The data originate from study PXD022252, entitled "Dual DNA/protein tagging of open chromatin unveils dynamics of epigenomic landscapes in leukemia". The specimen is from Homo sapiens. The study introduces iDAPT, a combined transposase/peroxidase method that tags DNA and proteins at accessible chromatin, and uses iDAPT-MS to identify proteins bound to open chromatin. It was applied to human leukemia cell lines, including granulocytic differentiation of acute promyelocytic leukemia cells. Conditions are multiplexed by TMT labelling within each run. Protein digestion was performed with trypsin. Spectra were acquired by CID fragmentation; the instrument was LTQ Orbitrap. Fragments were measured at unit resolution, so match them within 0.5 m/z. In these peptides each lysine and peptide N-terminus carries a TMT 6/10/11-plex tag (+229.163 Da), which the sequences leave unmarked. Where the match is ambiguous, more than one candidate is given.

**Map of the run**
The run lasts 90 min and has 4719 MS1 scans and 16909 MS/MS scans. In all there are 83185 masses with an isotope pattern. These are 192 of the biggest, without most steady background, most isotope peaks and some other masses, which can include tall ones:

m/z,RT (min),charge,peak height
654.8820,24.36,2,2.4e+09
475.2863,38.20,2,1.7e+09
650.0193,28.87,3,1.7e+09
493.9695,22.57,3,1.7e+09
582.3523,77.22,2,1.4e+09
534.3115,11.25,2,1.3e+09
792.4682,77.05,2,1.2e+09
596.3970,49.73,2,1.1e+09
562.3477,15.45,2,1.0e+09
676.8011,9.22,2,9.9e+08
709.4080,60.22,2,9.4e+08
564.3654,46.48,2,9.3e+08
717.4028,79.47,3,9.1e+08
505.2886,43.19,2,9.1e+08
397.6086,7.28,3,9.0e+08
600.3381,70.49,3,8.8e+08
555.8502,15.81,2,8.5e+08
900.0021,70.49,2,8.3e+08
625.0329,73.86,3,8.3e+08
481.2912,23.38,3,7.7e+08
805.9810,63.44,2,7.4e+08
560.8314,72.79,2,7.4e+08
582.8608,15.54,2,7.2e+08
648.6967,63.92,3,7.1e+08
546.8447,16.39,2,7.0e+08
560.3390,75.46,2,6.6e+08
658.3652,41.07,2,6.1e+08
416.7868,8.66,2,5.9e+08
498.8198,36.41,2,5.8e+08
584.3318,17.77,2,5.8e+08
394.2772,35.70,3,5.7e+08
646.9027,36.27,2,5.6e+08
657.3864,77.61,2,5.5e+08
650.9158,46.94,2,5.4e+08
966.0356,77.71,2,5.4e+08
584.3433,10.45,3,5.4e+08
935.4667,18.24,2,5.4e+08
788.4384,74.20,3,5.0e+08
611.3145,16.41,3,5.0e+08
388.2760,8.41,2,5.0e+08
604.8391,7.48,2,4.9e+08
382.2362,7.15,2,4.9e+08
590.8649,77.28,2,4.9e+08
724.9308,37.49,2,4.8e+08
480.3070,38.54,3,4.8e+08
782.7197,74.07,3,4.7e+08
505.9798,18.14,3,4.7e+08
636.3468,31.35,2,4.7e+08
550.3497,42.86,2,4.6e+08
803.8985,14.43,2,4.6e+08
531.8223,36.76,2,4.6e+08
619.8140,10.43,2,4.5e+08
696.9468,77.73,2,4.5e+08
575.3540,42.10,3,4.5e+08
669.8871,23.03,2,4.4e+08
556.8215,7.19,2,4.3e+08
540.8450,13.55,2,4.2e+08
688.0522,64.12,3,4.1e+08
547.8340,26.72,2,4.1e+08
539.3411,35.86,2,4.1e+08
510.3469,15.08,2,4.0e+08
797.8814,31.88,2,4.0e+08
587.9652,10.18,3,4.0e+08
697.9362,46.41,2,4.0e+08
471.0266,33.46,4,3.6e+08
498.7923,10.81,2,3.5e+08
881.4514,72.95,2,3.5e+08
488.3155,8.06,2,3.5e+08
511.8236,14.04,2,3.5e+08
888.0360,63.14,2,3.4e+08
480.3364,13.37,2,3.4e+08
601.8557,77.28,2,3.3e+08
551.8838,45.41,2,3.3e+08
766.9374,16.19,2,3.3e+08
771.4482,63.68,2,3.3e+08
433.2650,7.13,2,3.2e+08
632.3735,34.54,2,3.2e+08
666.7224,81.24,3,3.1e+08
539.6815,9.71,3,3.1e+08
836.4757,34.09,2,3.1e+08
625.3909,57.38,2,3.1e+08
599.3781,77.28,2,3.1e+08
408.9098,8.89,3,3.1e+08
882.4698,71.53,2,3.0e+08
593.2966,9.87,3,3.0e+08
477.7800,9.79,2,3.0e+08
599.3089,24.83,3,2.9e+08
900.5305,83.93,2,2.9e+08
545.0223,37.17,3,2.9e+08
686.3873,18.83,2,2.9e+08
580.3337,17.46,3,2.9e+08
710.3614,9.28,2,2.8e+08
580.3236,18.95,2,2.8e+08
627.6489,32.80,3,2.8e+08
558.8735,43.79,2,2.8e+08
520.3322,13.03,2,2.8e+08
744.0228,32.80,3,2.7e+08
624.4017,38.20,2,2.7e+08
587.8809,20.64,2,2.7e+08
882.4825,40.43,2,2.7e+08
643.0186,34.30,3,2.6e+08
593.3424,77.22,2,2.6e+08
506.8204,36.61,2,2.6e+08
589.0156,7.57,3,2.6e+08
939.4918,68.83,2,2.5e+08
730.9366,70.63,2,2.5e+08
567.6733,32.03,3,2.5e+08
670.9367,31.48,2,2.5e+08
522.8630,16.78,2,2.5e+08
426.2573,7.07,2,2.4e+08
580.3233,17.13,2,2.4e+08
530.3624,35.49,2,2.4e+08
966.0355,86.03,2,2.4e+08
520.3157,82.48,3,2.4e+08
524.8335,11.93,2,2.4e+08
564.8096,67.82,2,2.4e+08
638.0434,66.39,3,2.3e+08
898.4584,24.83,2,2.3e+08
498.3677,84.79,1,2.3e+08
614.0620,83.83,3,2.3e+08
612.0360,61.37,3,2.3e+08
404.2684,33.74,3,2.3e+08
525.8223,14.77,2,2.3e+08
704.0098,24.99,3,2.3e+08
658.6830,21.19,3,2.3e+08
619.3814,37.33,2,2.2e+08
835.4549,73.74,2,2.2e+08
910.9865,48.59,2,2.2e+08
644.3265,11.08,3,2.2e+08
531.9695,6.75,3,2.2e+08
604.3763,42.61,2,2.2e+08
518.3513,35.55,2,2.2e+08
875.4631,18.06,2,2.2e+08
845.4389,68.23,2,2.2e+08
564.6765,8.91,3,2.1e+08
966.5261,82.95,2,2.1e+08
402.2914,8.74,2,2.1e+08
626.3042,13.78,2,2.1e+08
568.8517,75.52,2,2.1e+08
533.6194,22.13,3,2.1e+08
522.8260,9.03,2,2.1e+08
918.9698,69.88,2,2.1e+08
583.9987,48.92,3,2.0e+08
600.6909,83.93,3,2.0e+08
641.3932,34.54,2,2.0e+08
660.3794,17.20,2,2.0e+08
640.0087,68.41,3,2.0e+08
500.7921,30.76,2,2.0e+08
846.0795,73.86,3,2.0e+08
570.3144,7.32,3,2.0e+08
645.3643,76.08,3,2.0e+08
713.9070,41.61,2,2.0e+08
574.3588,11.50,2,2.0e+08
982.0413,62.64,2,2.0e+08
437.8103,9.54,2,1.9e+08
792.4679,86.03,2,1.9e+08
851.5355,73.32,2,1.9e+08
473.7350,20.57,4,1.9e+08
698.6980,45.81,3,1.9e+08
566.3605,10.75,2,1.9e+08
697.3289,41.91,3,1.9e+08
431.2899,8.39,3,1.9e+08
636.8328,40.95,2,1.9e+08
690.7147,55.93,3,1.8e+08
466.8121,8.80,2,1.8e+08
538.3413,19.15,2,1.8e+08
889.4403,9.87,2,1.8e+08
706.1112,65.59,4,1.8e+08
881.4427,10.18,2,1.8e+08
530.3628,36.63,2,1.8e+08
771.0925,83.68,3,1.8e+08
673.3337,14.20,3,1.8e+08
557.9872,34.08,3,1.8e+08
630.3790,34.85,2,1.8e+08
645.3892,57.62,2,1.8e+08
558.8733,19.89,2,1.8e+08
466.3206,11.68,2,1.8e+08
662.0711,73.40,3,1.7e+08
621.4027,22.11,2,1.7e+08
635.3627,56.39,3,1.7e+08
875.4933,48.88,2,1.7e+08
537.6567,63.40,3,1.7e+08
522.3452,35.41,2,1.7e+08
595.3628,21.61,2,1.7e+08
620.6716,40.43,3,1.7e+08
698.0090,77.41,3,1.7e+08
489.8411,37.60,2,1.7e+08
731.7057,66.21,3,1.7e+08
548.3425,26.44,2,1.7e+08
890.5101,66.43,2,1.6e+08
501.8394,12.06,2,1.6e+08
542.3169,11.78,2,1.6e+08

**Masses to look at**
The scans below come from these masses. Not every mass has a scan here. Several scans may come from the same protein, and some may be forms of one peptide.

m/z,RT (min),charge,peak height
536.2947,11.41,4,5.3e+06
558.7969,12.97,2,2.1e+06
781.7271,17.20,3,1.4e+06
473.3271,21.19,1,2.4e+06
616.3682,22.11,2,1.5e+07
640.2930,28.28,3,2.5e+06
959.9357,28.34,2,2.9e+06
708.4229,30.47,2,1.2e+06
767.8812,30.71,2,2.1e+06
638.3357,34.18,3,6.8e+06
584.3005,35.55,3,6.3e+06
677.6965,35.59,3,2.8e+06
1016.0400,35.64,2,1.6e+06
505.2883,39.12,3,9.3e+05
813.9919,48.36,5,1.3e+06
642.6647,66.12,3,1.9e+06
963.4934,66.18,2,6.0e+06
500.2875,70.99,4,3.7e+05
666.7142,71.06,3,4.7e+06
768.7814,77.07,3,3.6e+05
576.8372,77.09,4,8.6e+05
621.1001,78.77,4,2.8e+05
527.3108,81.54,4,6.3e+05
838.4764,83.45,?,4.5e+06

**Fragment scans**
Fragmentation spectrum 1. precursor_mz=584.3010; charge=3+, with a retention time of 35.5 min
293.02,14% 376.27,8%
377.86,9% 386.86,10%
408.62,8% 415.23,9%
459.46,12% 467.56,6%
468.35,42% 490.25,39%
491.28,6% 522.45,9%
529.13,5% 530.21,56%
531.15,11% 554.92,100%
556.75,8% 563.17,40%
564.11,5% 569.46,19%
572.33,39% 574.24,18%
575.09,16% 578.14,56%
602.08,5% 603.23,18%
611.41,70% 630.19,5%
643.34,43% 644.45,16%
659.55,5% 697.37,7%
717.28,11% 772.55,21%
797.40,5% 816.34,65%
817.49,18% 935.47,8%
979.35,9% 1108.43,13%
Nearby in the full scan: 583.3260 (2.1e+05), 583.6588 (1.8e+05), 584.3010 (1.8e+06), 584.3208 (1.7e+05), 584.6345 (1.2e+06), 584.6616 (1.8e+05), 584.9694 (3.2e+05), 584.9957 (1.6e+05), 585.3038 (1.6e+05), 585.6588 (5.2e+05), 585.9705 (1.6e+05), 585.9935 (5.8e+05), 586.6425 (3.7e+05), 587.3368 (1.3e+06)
Peptide candidates:
#1 DADDAVYELD[Dehydrated]GK | 0.85
#2 none of these | 0.15
Assigned peaks:
  554.92 b_8²⁺
  611.41 b_9²⁺
  816.34 b_6
  530.21 y_3
  578.14 p-H2O³⁺
  643.34 y_4
  468.35 y_6²⁺
  490.25 b_7²⁺
  772.55 y_5
  817.49 b_6 iso1
  644.45 y_4 iso1
  1108.43 b_8
  717.28 b_5
  386.86 y_5²⁺
  415.23 y_2-H2O
  979.35 b_7
  408.62 b_6²⁺
  376.27 y_1
  935.47 y_6

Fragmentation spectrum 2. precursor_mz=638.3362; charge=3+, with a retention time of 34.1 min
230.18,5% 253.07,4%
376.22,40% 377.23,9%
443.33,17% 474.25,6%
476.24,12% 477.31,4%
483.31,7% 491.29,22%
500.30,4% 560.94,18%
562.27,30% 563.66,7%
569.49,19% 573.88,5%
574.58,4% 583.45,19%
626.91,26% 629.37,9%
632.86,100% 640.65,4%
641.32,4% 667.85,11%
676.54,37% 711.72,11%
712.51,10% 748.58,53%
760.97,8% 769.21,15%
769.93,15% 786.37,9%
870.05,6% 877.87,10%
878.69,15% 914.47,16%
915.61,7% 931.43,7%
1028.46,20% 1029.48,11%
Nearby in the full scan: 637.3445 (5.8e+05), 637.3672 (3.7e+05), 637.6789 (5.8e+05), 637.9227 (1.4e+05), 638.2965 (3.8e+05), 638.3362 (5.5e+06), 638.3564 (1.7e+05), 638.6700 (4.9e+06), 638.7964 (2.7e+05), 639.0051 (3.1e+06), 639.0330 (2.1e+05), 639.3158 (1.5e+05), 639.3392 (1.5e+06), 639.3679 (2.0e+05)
Peptide candidates:
#1 FVYFQNHDAADK | 0.99
Assigned peaks:
  748.58 y_5
  376.22 y_1
  676.54 b_9²⁺
  562.27 y_3
  491.29 y_2
  1028.46 b_6
  583.45 b_7²⁺
  443.33 y_6²⁺
  914.47 b_5
  769.21 b_11²⁺ or y_11²⁺
  476.24 b_2
  711.72 b_10²⁺
  1029.48 b_6 iso1
  786.37 b_4
  915.61 b_5 iso1
  474.25 y_2-NH3
  477.31 b_2 iso1
  500.30 y_7²⁺
  640.65 b_8²⁺

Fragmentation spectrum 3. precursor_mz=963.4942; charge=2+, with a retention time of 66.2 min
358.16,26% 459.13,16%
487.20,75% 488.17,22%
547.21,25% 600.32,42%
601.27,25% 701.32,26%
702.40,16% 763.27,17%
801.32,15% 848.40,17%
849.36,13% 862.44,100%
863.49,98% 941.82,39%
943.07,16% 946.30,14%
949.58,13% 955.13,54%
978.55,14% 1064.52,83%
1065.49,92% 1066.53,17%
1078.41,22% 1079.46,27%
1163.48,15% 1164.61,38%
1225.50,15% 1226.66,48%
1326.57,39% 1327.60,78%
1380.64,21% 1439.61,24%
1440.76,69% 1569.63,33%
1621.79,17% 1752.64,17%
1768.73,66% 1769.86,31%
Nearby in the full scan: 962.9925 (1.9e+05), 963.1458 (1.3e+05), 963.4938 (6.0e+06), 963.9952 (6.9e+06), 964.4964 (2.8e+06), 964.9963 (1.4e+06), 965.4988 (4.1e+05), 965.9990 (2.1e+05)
Peptide candidates:
#1 QEITFTDVSEQLMR | 0.99
Assigned peaks:
  862.44 y_7
  1064.52 b_7
  487.20 b_2
  600.32 b_3
  1326.57 y_11
  701.32 b_4
  358.16 b_1
  547.21 y_4
  1439.61 y_12
  1078.41 y_9
  488.17 b_2 iso1
  848.40 b_5
  763.27 y_6
  702.40 b_4 iso1
  459.13 a_2
  1163.48 b_8
  1225.50 y_10
  949.58 b_6

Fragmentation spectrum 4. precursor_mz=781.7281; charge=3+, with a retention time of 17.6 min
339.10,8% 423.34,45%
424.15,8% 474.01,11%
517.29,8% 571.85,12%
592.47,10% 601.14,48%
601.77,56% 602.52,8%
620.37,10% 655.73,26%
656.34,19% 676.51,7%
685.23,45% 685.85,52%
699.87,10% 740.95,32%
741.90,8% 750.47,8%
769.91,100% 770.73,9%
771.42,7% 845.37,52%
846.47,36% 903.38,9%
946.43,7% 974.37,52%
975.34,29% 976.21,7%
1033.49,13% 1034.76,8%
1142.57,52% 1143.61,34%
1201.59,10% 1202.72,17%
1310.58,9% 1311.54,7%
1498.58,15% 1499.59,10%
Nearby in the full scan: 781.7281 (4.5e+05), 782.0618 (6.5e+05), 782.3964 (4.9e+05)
Peptide candidates:
#1 SLN[Deamidated]GGDEAPAPASTPQEDK | 0.85
#2 none of these | 0.15
Assigned peaks:
  601.77 y_9²⁺
  974.37 b_8
  845.37 y_5
  1142.57 b_10
  685.85 y_11²⁺
  423.34 y_5²⁺
  846.47 y_5 iso1
  1143.61 b_10 iso1
  740.95 b_14-H2O²⁺
  975.34 b_8 iso1
  655.73 b_12²⁺
  1498.58 b_14
  1033.49 y_7
  571.85 b_10²⁺
  474.01 y_6²⁺
  1201.59 y_9
  1499.59 b_14 iso1
  592.47 y_9-H2O²⁺
  620.37 y_3 or b_11²⁺
  1310.58 b_12
  903.38 b_7
  1311.54 b_12 iso1
  946.43 y_6
  676.51 y_11-H2O²⁺

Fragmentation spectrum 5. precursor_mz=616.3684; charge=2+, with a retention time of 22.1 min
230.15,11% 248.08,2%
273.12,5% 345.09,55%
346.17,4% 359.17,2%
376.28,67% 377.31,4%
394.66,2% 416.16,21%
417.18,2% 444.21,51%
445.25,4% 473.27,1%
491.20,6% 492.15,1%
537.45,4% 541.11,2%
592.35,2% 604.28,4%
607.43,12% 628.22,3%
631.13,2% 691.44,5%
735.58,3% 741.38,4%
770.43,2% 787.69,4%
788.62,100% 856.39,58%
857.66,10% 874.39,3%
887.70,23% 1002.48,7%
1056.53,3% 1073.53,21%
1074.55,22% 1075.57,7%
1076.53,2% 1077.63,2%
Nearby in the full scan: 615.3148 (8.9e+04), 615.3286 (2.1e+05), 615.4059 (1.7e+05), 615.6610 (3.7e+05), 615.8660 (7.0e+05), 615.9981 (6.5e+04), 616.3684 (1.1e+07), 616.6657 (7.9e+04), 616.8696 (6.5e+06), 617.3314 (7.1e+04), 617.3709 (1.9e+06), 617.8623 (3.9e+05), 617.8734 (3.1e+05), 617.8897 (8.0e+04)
Peptide candidates:
#1 DVPSLDK | 0.99
Assigned peaks:
  788.62 y_5
  376.28 y_1
  856.39 b_6
  345.09 b_1
  444.21 b_2
  887.70 y_6
  416.16 a_2
  607.43 p-H2O²⁺
  491.20 y_2
  691.44 y_4
  377.31 y_1 iso1
  445.25 b_2 iso1
  741.38 b_5
  604.28 y_3
  628.22 b_4
  770.43 y_5-H2O
  492.15 y_2 iso1

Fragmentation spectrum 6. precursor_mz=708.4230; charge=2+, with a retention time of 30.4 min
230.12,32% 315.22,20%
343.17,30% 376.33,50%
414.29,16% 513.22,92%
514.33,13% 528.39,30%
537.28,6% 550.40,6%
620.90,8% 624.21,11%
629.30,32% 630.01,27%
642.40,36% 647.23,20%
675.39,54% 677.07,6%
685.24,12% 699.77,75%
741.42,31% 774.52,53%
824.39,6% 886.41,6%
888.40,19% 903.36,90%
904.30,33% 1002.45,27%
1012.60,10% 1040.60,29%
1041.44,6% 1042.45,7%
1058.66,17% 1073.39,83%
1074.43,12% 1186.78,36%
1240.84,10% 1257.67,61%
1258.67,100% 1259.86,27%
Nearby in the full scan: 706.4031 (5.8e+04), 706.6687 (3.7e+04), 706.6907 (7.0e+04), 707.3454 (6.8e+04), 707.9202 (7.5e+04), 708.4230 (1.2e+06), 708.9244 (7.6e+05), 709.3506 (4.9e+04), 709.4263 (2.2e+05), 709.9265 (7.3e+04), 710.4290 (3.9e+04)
Peptide candidates:
#1 IANFVEHK | 0.99
Assigned peaks:
  513.22 y_2
  903.36 b_6
  1073.39 y_7
  699.77 p-H2O²⁺
  675.39 b_4
  774.52 b_5
  376.33 y_1
  642.40 y_3
  904.30 b_6 iso1
  741.42 y_4
  343.17 b_1
  528.39 b_3
  1040.60 b_7
  1002.45 y_6
  315.22 a_1
  888.40 y_5
  414.29 b_2
  514.33 y_2 iso1
  1074.43 y_7 iso1
  624.21 y_3-H2O
  1012.60 a_7
  1041.44 b_7 iso1
  886.41 b_6-NH3
  537.28 y_7²⁺

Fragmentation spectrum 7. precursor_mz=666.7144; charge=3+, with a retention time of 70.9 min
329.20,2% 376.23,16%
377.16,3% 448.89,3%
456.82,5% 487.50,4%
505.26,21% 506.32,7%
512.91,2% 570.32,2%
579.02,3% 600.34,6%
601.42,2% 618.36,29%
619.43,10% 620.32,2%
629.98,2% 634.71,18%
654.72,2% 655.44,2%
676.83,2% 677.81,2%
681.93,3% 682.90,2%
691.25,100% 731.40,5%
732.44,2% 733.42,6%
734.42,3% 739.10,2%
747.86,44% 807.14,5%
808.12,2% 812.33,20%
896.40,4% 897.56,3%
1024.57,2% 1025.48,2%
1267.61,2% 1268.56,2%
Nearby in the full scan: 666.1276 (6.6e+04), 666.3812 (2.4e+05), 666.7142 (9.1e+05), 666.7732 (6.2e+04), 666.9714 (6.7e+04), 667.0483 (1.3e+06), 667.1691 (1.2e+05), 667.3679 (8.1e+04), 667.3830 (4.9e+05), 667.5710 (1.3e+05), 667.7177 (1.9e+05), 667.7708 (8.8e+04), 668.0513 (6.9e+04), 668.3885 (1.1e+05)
Peptide candidates:
#1 VFGSLYQDQILEK | 0.99
Assigned peaks:
  691.25 b_10²⁺
  747.86 b_11²⁺
  618.36 y_3
  505.26 y_2
  812.33 b_12²⁺
  634.71 b_9²⁺
  376.23 y_1
  619.43 y_3 iso1
  506.32 y_2 iso1
  600.34 y_3-H2O
  731.40 y_4
  896.40 b_6
  377.16 y_1 iso1
  448.89 b_6²⁺
  570.32 b_8²⁺
  1024.57 b_7
  1267.61 b_9
  732.44 y_4 iso1
  329.20 b_1

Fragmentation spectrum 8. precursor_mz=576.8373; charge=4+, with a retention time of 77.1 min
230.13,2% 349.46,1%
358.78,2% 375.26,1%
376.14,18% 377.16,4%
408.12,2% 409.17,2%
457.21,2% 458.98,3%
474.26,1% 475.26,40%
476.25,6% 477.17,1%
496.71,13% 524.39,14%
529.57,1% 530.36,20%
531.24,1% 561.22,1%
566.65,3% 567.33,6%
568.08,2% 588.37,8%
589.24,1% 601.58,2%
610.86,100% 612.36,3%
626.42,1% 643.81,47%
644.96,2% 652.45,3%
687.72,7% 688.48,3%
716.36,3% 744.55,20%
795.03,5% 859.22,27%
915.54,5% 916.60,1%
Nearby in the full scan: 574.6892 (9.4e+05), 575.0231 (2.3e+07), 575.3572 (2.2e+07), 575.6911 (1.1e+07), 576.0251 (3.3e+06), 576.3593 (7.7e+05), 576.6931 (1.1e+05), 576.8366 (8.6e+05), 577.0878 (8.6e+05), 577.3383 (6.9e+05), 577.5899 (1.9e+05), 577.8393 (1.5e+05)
Peptide candidates:
#1 RLEDGAEGVFAITQLVK | 0.99
Assigned peaks:
  475.26 y_2
  859.22 b_14²⁺
  744.55 b_12²⁺
  376.14 y_1
  588.37 y_3
  687.72 b_11²⁺
  476.25 y_2 iso1
  915.54 b_15²⁺
  795.03 b_13²⁺
  377.16 y_1 iso1
  652.45 b_10²⁺
  716.36 y_4
  589.24 y_3 iso1

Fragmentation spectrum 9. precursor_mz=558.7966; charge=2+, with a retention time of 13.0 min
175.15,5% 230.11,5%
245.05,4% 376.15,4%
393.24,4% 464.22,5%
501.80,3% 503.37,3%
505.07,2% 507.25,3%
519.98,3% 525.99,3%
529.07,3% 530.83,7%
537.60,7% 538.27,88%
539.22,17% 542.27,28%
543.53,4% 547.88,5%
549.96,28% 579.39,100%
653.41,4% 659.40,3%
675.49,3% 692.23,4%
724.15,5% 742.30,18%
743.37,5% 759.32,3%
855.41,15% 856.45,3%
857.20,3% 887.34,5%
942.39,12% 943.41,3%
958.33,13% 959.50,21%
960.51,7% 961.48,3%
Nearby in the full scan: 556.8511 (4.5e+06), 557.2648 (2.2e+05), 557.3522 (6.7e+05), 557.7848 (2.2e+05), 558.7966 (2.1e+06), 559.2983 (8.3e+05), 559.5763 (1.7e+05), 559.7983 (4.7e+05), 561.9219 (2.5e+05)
Peptide candidates:
#1 YADYISR | 0.99
Assigned peaks:
  579.39 b_3
  538.27 y_4
  549.96 p-H2O²⁺
  742.30 b_4
  539.22 y_4 iso1
  855.41 b_5
  942.39 b_6
  743.37 b_4 iso1
  175.15 y_1
  464.22 b_2
  653.41 y_5
  245.05 y_2-NH3
  393.24 b_1
  856.45 b_5 iso1
  943.41 b_6 iso1

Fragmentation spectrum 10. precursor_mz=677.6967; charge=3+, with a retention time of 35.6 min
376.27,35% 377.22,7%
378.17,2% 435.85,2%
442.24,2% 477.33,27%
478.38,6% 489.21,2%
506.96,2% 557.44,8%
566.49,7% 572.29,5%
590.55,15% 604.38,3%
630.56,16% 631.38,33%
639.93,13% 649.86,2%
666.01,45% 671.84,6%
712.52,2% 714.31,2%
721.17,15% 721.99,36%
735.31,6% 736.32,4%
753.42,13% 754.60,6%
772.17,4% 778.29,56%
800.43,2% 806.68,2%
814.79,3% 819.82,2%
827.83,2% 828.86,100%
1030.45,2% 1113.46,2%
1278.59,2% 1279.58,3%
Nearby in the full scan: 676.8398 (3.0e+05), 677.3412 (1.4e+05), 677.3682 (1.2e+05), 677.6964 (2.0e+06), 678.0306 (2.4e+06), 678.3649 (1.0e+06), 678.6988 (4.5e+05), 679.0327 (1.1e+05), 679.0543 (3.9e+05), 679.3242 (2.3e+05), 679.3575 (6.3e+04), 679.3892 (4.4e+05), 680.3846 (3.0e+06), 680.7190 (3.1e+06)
Peptide candidates:
#1 GQQQETETFYLTK | 0.99
Assigned peaks:
  828.86 b_12²⁺
  778.29 b_11²⁺
  376.27 y_1
  477.33 y_2
  721.17 b_10²⁺
  590.55 y_3
  753.42 y_4
  639.93 b_9²⁺
  557.44 b_8-H2O²⁺ or y_7-NH3²⁺
  754.60 y_4 iso1
  478.38 y_2 iso1
  572.29 y_3-H2O
  506.96 b_7-H2O²⁺
  1030.45 b_7
  712.52 b_10-H2O²⁺
  800.43 b_5
  1278.59 b_9

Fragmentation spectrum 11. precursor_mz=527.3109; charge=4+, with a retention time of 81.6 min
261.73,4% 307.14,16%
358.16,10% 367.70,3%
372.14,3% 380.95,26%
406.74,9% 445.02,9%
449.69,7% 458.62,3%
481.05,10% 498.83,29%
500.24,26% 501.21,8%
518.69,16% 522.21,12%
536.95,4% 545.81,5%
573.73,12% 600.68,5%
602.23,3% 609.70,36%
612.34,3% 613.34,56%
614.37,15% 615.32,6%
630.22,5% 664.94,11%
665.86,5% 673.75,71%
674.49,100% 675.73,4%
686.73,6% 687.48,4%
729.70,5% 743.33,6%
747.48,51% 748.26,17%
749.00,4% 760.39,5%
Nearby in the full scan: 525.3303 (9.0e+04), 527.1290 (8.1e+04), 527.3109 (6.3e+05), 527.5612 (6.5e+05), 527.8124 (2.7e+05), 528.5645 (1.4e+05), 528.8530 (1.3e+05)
Peptide candidates:
#1 GVNLFEQEIILVPIHR | 0.99
Assigned peaks:
  673.75 y_11²⁺
  613.34 b_4
  747.48 y_12²⁺
  609.70 y_10²⁺
  498.83 y_12³⁺
  500.24 b_3
  614.37 b_4 iso1
  522.21 y_4
  573.73 b_8²⁺
  664.94 y_11-H2O²⁺
  358.16 a_2 or y_9-H2O³⁺
  481.05 y_8²⁺
  406.74 y_10³⁺
  501.21 b_3 iso1
  760.39 b_5
  261.73 y_4²⁺
  367.70 y_6²⁺

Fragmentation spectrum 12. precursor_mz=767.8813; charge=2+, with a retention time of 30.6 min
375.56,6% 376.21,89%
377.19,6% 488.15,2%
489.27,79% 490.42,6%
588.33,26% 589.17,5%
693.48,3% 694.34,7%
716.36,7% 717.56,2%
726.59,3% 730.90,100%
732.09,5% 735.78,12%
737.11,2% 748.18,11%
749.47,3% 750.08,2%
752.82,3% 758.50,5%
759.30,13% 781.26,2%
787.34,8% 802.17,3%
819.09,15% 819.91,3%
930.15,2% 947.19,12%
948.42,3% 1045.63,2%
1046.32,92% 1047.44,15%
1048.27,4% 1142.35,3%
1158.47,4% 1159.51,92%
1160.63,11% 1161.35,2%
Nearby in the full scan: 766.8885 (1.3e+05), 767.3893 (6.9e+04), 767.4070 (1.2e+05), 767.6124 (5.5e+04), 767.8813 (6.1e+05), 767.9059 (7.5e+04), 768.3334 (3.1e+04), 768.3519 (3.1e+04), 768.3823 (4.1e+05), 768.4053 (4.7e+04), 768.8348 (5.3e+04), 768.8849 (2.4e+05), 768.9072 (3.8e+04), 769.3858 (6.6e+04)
Peptide candidates: none found

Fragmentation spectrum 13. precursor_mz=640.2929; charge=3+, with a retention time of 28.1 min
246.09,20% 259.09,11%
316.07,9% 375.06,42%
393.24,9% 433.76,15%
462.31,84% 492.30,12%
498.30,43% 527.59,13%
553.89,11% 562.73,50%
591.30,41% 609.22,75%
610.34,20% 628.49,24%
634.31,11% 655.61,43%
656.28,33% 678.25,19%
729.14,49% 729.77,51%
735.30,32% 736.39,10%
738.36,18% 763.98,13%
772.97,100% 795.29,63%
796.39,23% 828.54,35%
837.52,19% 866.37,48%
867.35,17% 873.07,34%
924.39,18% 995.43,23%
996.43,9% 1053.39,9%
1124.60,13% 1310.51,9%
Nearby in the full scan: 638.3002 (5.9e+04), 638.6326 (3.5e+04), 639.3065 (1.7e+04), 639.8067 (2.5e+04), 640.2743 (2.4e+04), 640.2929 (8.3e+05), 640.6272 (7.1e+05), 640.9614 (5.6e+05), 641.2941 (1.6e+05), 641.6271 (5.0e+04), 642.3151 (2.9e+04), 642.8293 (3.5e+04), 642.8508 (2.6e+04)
Peptide candidates:
#1 YVGEGMEEGEFSEAR | 0.99
Assigned peaks:
  772.97 b_12²⁺
  462.31 y_4
  609.22 y_5
  795.29 y_7
  729.77 b_11²⁺
  562.73 b_8²⁺
  866.37 b_6
  498.30 b_7²⁺
  655.61 b_10²⁺
  375.06 y_3
  591.30 b_9²⁺
  828.54 b_13-H2O²⁺
  873.07 b_14²⁺
  735.30 b_5
  796.39 y_7 iso1
  995.43 b_7
  246.09 y_2
  610.34 y_5 iso1
  837.52 b_13²⁺
  678.25 b_4
  924.39 y_8
  738.36 y_6
  867.35 b_6 iso1
  433.76 b_6²⁺
  763.98 y_14²⁺ or b_12-H2O²⁺
  527.59 y_9²⁺
  1124.60 b_8
  492.30 b_2
  553.89 b_8-H2O²⁺
  634.31 p-H2O³⁺
  736.39 b_5 iso1
  1053.39 y_9
  1310.51 b_10
  996.43 b_7 iso1
  393.24 b_1

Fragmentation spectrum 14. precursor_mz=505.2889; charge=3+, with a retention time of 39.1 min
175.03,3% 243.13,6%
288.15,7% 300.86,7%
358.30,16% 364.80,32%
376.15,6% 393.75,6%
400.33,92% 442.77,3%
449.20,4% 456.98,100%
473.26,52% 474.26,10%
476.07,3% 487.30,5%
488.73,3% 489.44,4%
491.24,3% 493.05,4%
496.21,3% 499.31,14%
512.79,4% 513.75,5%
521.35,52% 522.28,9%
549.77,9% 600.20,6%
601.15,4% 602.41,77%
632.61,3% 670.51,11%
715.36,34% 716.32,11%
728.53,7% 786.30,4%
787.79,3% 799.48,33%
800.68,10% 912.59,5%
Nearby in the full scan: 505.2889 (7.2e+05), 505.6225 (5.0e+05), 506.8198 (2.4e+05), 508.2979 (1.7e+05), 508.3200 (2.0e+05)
Peptide candidates:
#1 ELQQALEGQLR | 0.99
Assigned peaks:
  456.98 b_6²⁺
  400.33 b_5²⁺
  602.41 y_5
  473.26 y_4
  521.35 b_7²⁺
  715.36 y_6
  799.48 b_5
  364.80 b_4²⁺
  358.30 y_6²⁺
  499.31 p-H2O³⁺
  670.51 b_10²⁺
  716.32 y_6 iso1
  474.26 y_4 iso1
  800.68 b_5 iso1
  549.77 b_8²⁺
  728.53 b_4
  288.15 y_2
  600.20 b_3
  393.75 y_7²⁺
  912.59 b_6
  786.30 y_7
  175.03 y_1

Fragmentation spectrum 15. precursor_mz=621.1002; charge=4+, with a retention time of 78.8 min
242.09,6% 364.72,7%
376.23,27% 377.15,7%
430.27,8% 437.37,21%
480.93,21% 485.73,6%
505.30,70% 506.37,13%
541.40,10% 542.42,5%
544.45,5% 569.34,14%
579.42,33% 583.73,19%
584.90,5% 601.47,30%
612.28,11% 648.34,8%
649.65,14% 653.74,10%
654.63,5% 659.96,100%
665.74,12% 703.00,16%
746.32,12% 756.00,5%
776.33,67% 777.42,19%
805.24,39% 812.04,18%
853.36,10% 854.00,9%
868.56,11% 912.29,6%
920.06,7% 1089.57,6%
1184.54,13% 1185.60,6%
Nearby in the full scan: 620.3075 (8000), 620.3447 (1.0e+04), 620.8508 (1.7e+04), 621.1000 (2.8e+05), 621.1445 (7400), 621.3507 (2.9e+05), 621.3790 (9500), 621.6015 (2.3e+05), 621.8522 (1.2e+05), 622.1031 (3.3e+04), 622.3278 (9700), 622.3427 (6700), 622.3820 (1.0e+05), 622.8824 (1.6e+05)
Peptide candidates:
#1 ESSDQPPTIPVEILQLEK | 0.99
Assigned peaks:
  505.30 y_2
  776.33 b_5
  805.24 y_12²⁺
  376.23 y_1
  437.37 b_6²⁺
  583.73 b_9-H2O²⁺
  777.42 b_5 iso1
  812.04 b_13²⁺
  649.65 y_9²⁺
  1184.54 b_9
  506.37 y_2 iso1
  746.32 y_4
  868.56 b_14²⁺
  853.36 y_13²⁺
  648.34 b_4
  430.27 y_5²⁺
  377.15 y_1 iso1
  1185.60 b_9 iso1
  485.73 b_7²⁺

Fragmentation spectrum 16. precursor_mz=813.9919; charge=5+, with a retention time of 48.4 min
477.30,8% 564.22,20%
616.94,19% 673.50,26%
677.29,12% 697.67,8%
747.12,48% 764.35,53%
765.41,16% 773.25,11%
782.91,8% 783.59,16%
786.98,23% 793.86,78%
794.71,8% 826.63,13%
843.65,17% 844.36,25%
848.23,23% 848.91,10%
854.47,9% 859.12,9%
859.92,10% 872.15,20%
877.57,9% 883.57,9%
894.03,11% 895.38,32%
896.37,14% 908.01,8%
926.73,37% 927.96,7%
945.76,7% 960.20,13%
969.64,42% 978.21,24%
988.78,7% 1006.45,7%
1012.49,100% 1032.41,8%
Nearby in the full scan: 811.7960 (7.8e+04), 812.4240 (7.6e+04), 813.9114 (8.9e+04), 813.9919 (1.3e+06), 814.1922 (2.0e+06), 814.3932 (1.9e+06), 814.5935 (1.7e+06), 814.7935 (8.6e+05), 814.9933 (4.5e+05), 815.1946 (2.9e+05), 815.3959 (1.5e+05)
Peptide candidates:
#1 EKEEEELFPESERPEMLSEQEHMSISGSSAR | 0.99
Assigned peaks:
  1012.49 b_21³⁺
  764.35 y_8
  747.12 b_8²⁺
  926.73 b_19³⁺
  895.38 y_9
  673.50 b_7²⁺
  564.22 y_6
  616.94 b_6²⁺
  783.59 y_21³⁺
  765.41 y_8 iso1
  896.37 y_9 iso1
  826.63 y_22³⁺
  677.29 y_7
  773.25 b_15³⁺
  859.92 b_10²⁺
  883.57 b_18³⁺
  908.01 y_24³⁺
  1032.41 y_10
  477.30 y_5
  945.76 y_25³⁺

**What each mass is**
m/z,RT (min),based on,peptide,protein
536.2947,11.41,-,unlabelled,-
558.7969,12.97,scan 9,YADYISR,SENP2
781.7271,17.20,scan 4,SLN[Deamidated]GGDEAPAPASTPQEDK,DEF6
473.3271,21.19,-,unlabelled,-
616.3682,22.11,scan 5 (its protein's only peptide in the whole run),DVPSLDK,GTF2H4 (rests on one peptide)
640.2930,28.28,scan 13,YVGEGMEEGEFSEAR,TUBA1A (or a close relative)
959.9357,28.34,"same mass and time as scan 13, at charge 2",YVGEGMEEGEFSEAR,TUBA1A (or a close relative)
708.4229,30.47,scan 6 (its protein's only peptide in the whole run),IANFVEHK,SEC23IP (rests on one peptide)
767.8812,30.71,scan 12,unlabelled,-
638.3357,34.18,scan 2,FVYFQNHDAADK,HNRNPA0
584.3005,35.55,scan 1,DADDAVYELD[Dehydrated]GK,SRSF5
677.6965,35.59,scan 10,GQQQETETFYLTK,ARHGAP4
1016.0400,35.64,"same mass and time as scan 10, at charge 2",GQQQETETFYLTK,ARHGAP4
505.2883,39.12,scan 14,ELQQALEGQLR,DEF6
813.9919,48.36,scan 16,EKEEEELFPESERPEMLSEQEHMSISGSSAR,PUF60
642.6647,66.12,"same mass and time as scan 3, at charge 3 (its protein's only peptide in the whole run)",QEITFTDVSEQLMR,ZNF148 (rests on one peptide)
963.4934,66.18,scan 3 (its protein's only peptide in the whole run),QEITFTDVSEQLMR,ZNF148 (rests on one peptide)
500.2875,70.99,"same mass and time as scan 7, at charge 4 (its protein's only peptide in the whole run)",VFGSLYQDQILEK,TUBE1 (rests on one peptide)
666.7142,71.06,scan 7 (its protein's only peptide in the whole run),VFGSLYQDQILEK,TUBE1 (rests on one peptide)
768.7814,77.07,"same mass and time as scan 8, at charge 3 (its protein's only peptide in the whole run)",RLEDGAEGVFAITQLVK,PRDM15 (rests on one peptide)
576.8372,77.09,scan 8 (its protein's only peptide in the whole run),RLEDGAEGVFAITQLVK,PRDM15 (rests on one peptide)
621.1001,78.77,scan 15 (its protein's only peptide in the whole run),ESSDQPPTIPVEILQLEK,GSTCD (rests on one peptide)
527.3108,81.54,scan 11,GVNLFEQEIILVPIHR,SENP2
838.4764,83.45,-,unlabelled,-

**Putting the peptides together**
- Scans 4 and 14: 2 peptides of Differentially expressed in FDCP 6 homolog (DEF6, Q9H4E7). These scans cover residues 391-401 and 606-624 of its 631 residues.
- Scans 9 and 11: 2 peptides of Sentrin-specific protease 2 (SENP2, Q9HC62). These scans cover residues 460-475 and 555-561 of its 589 residues.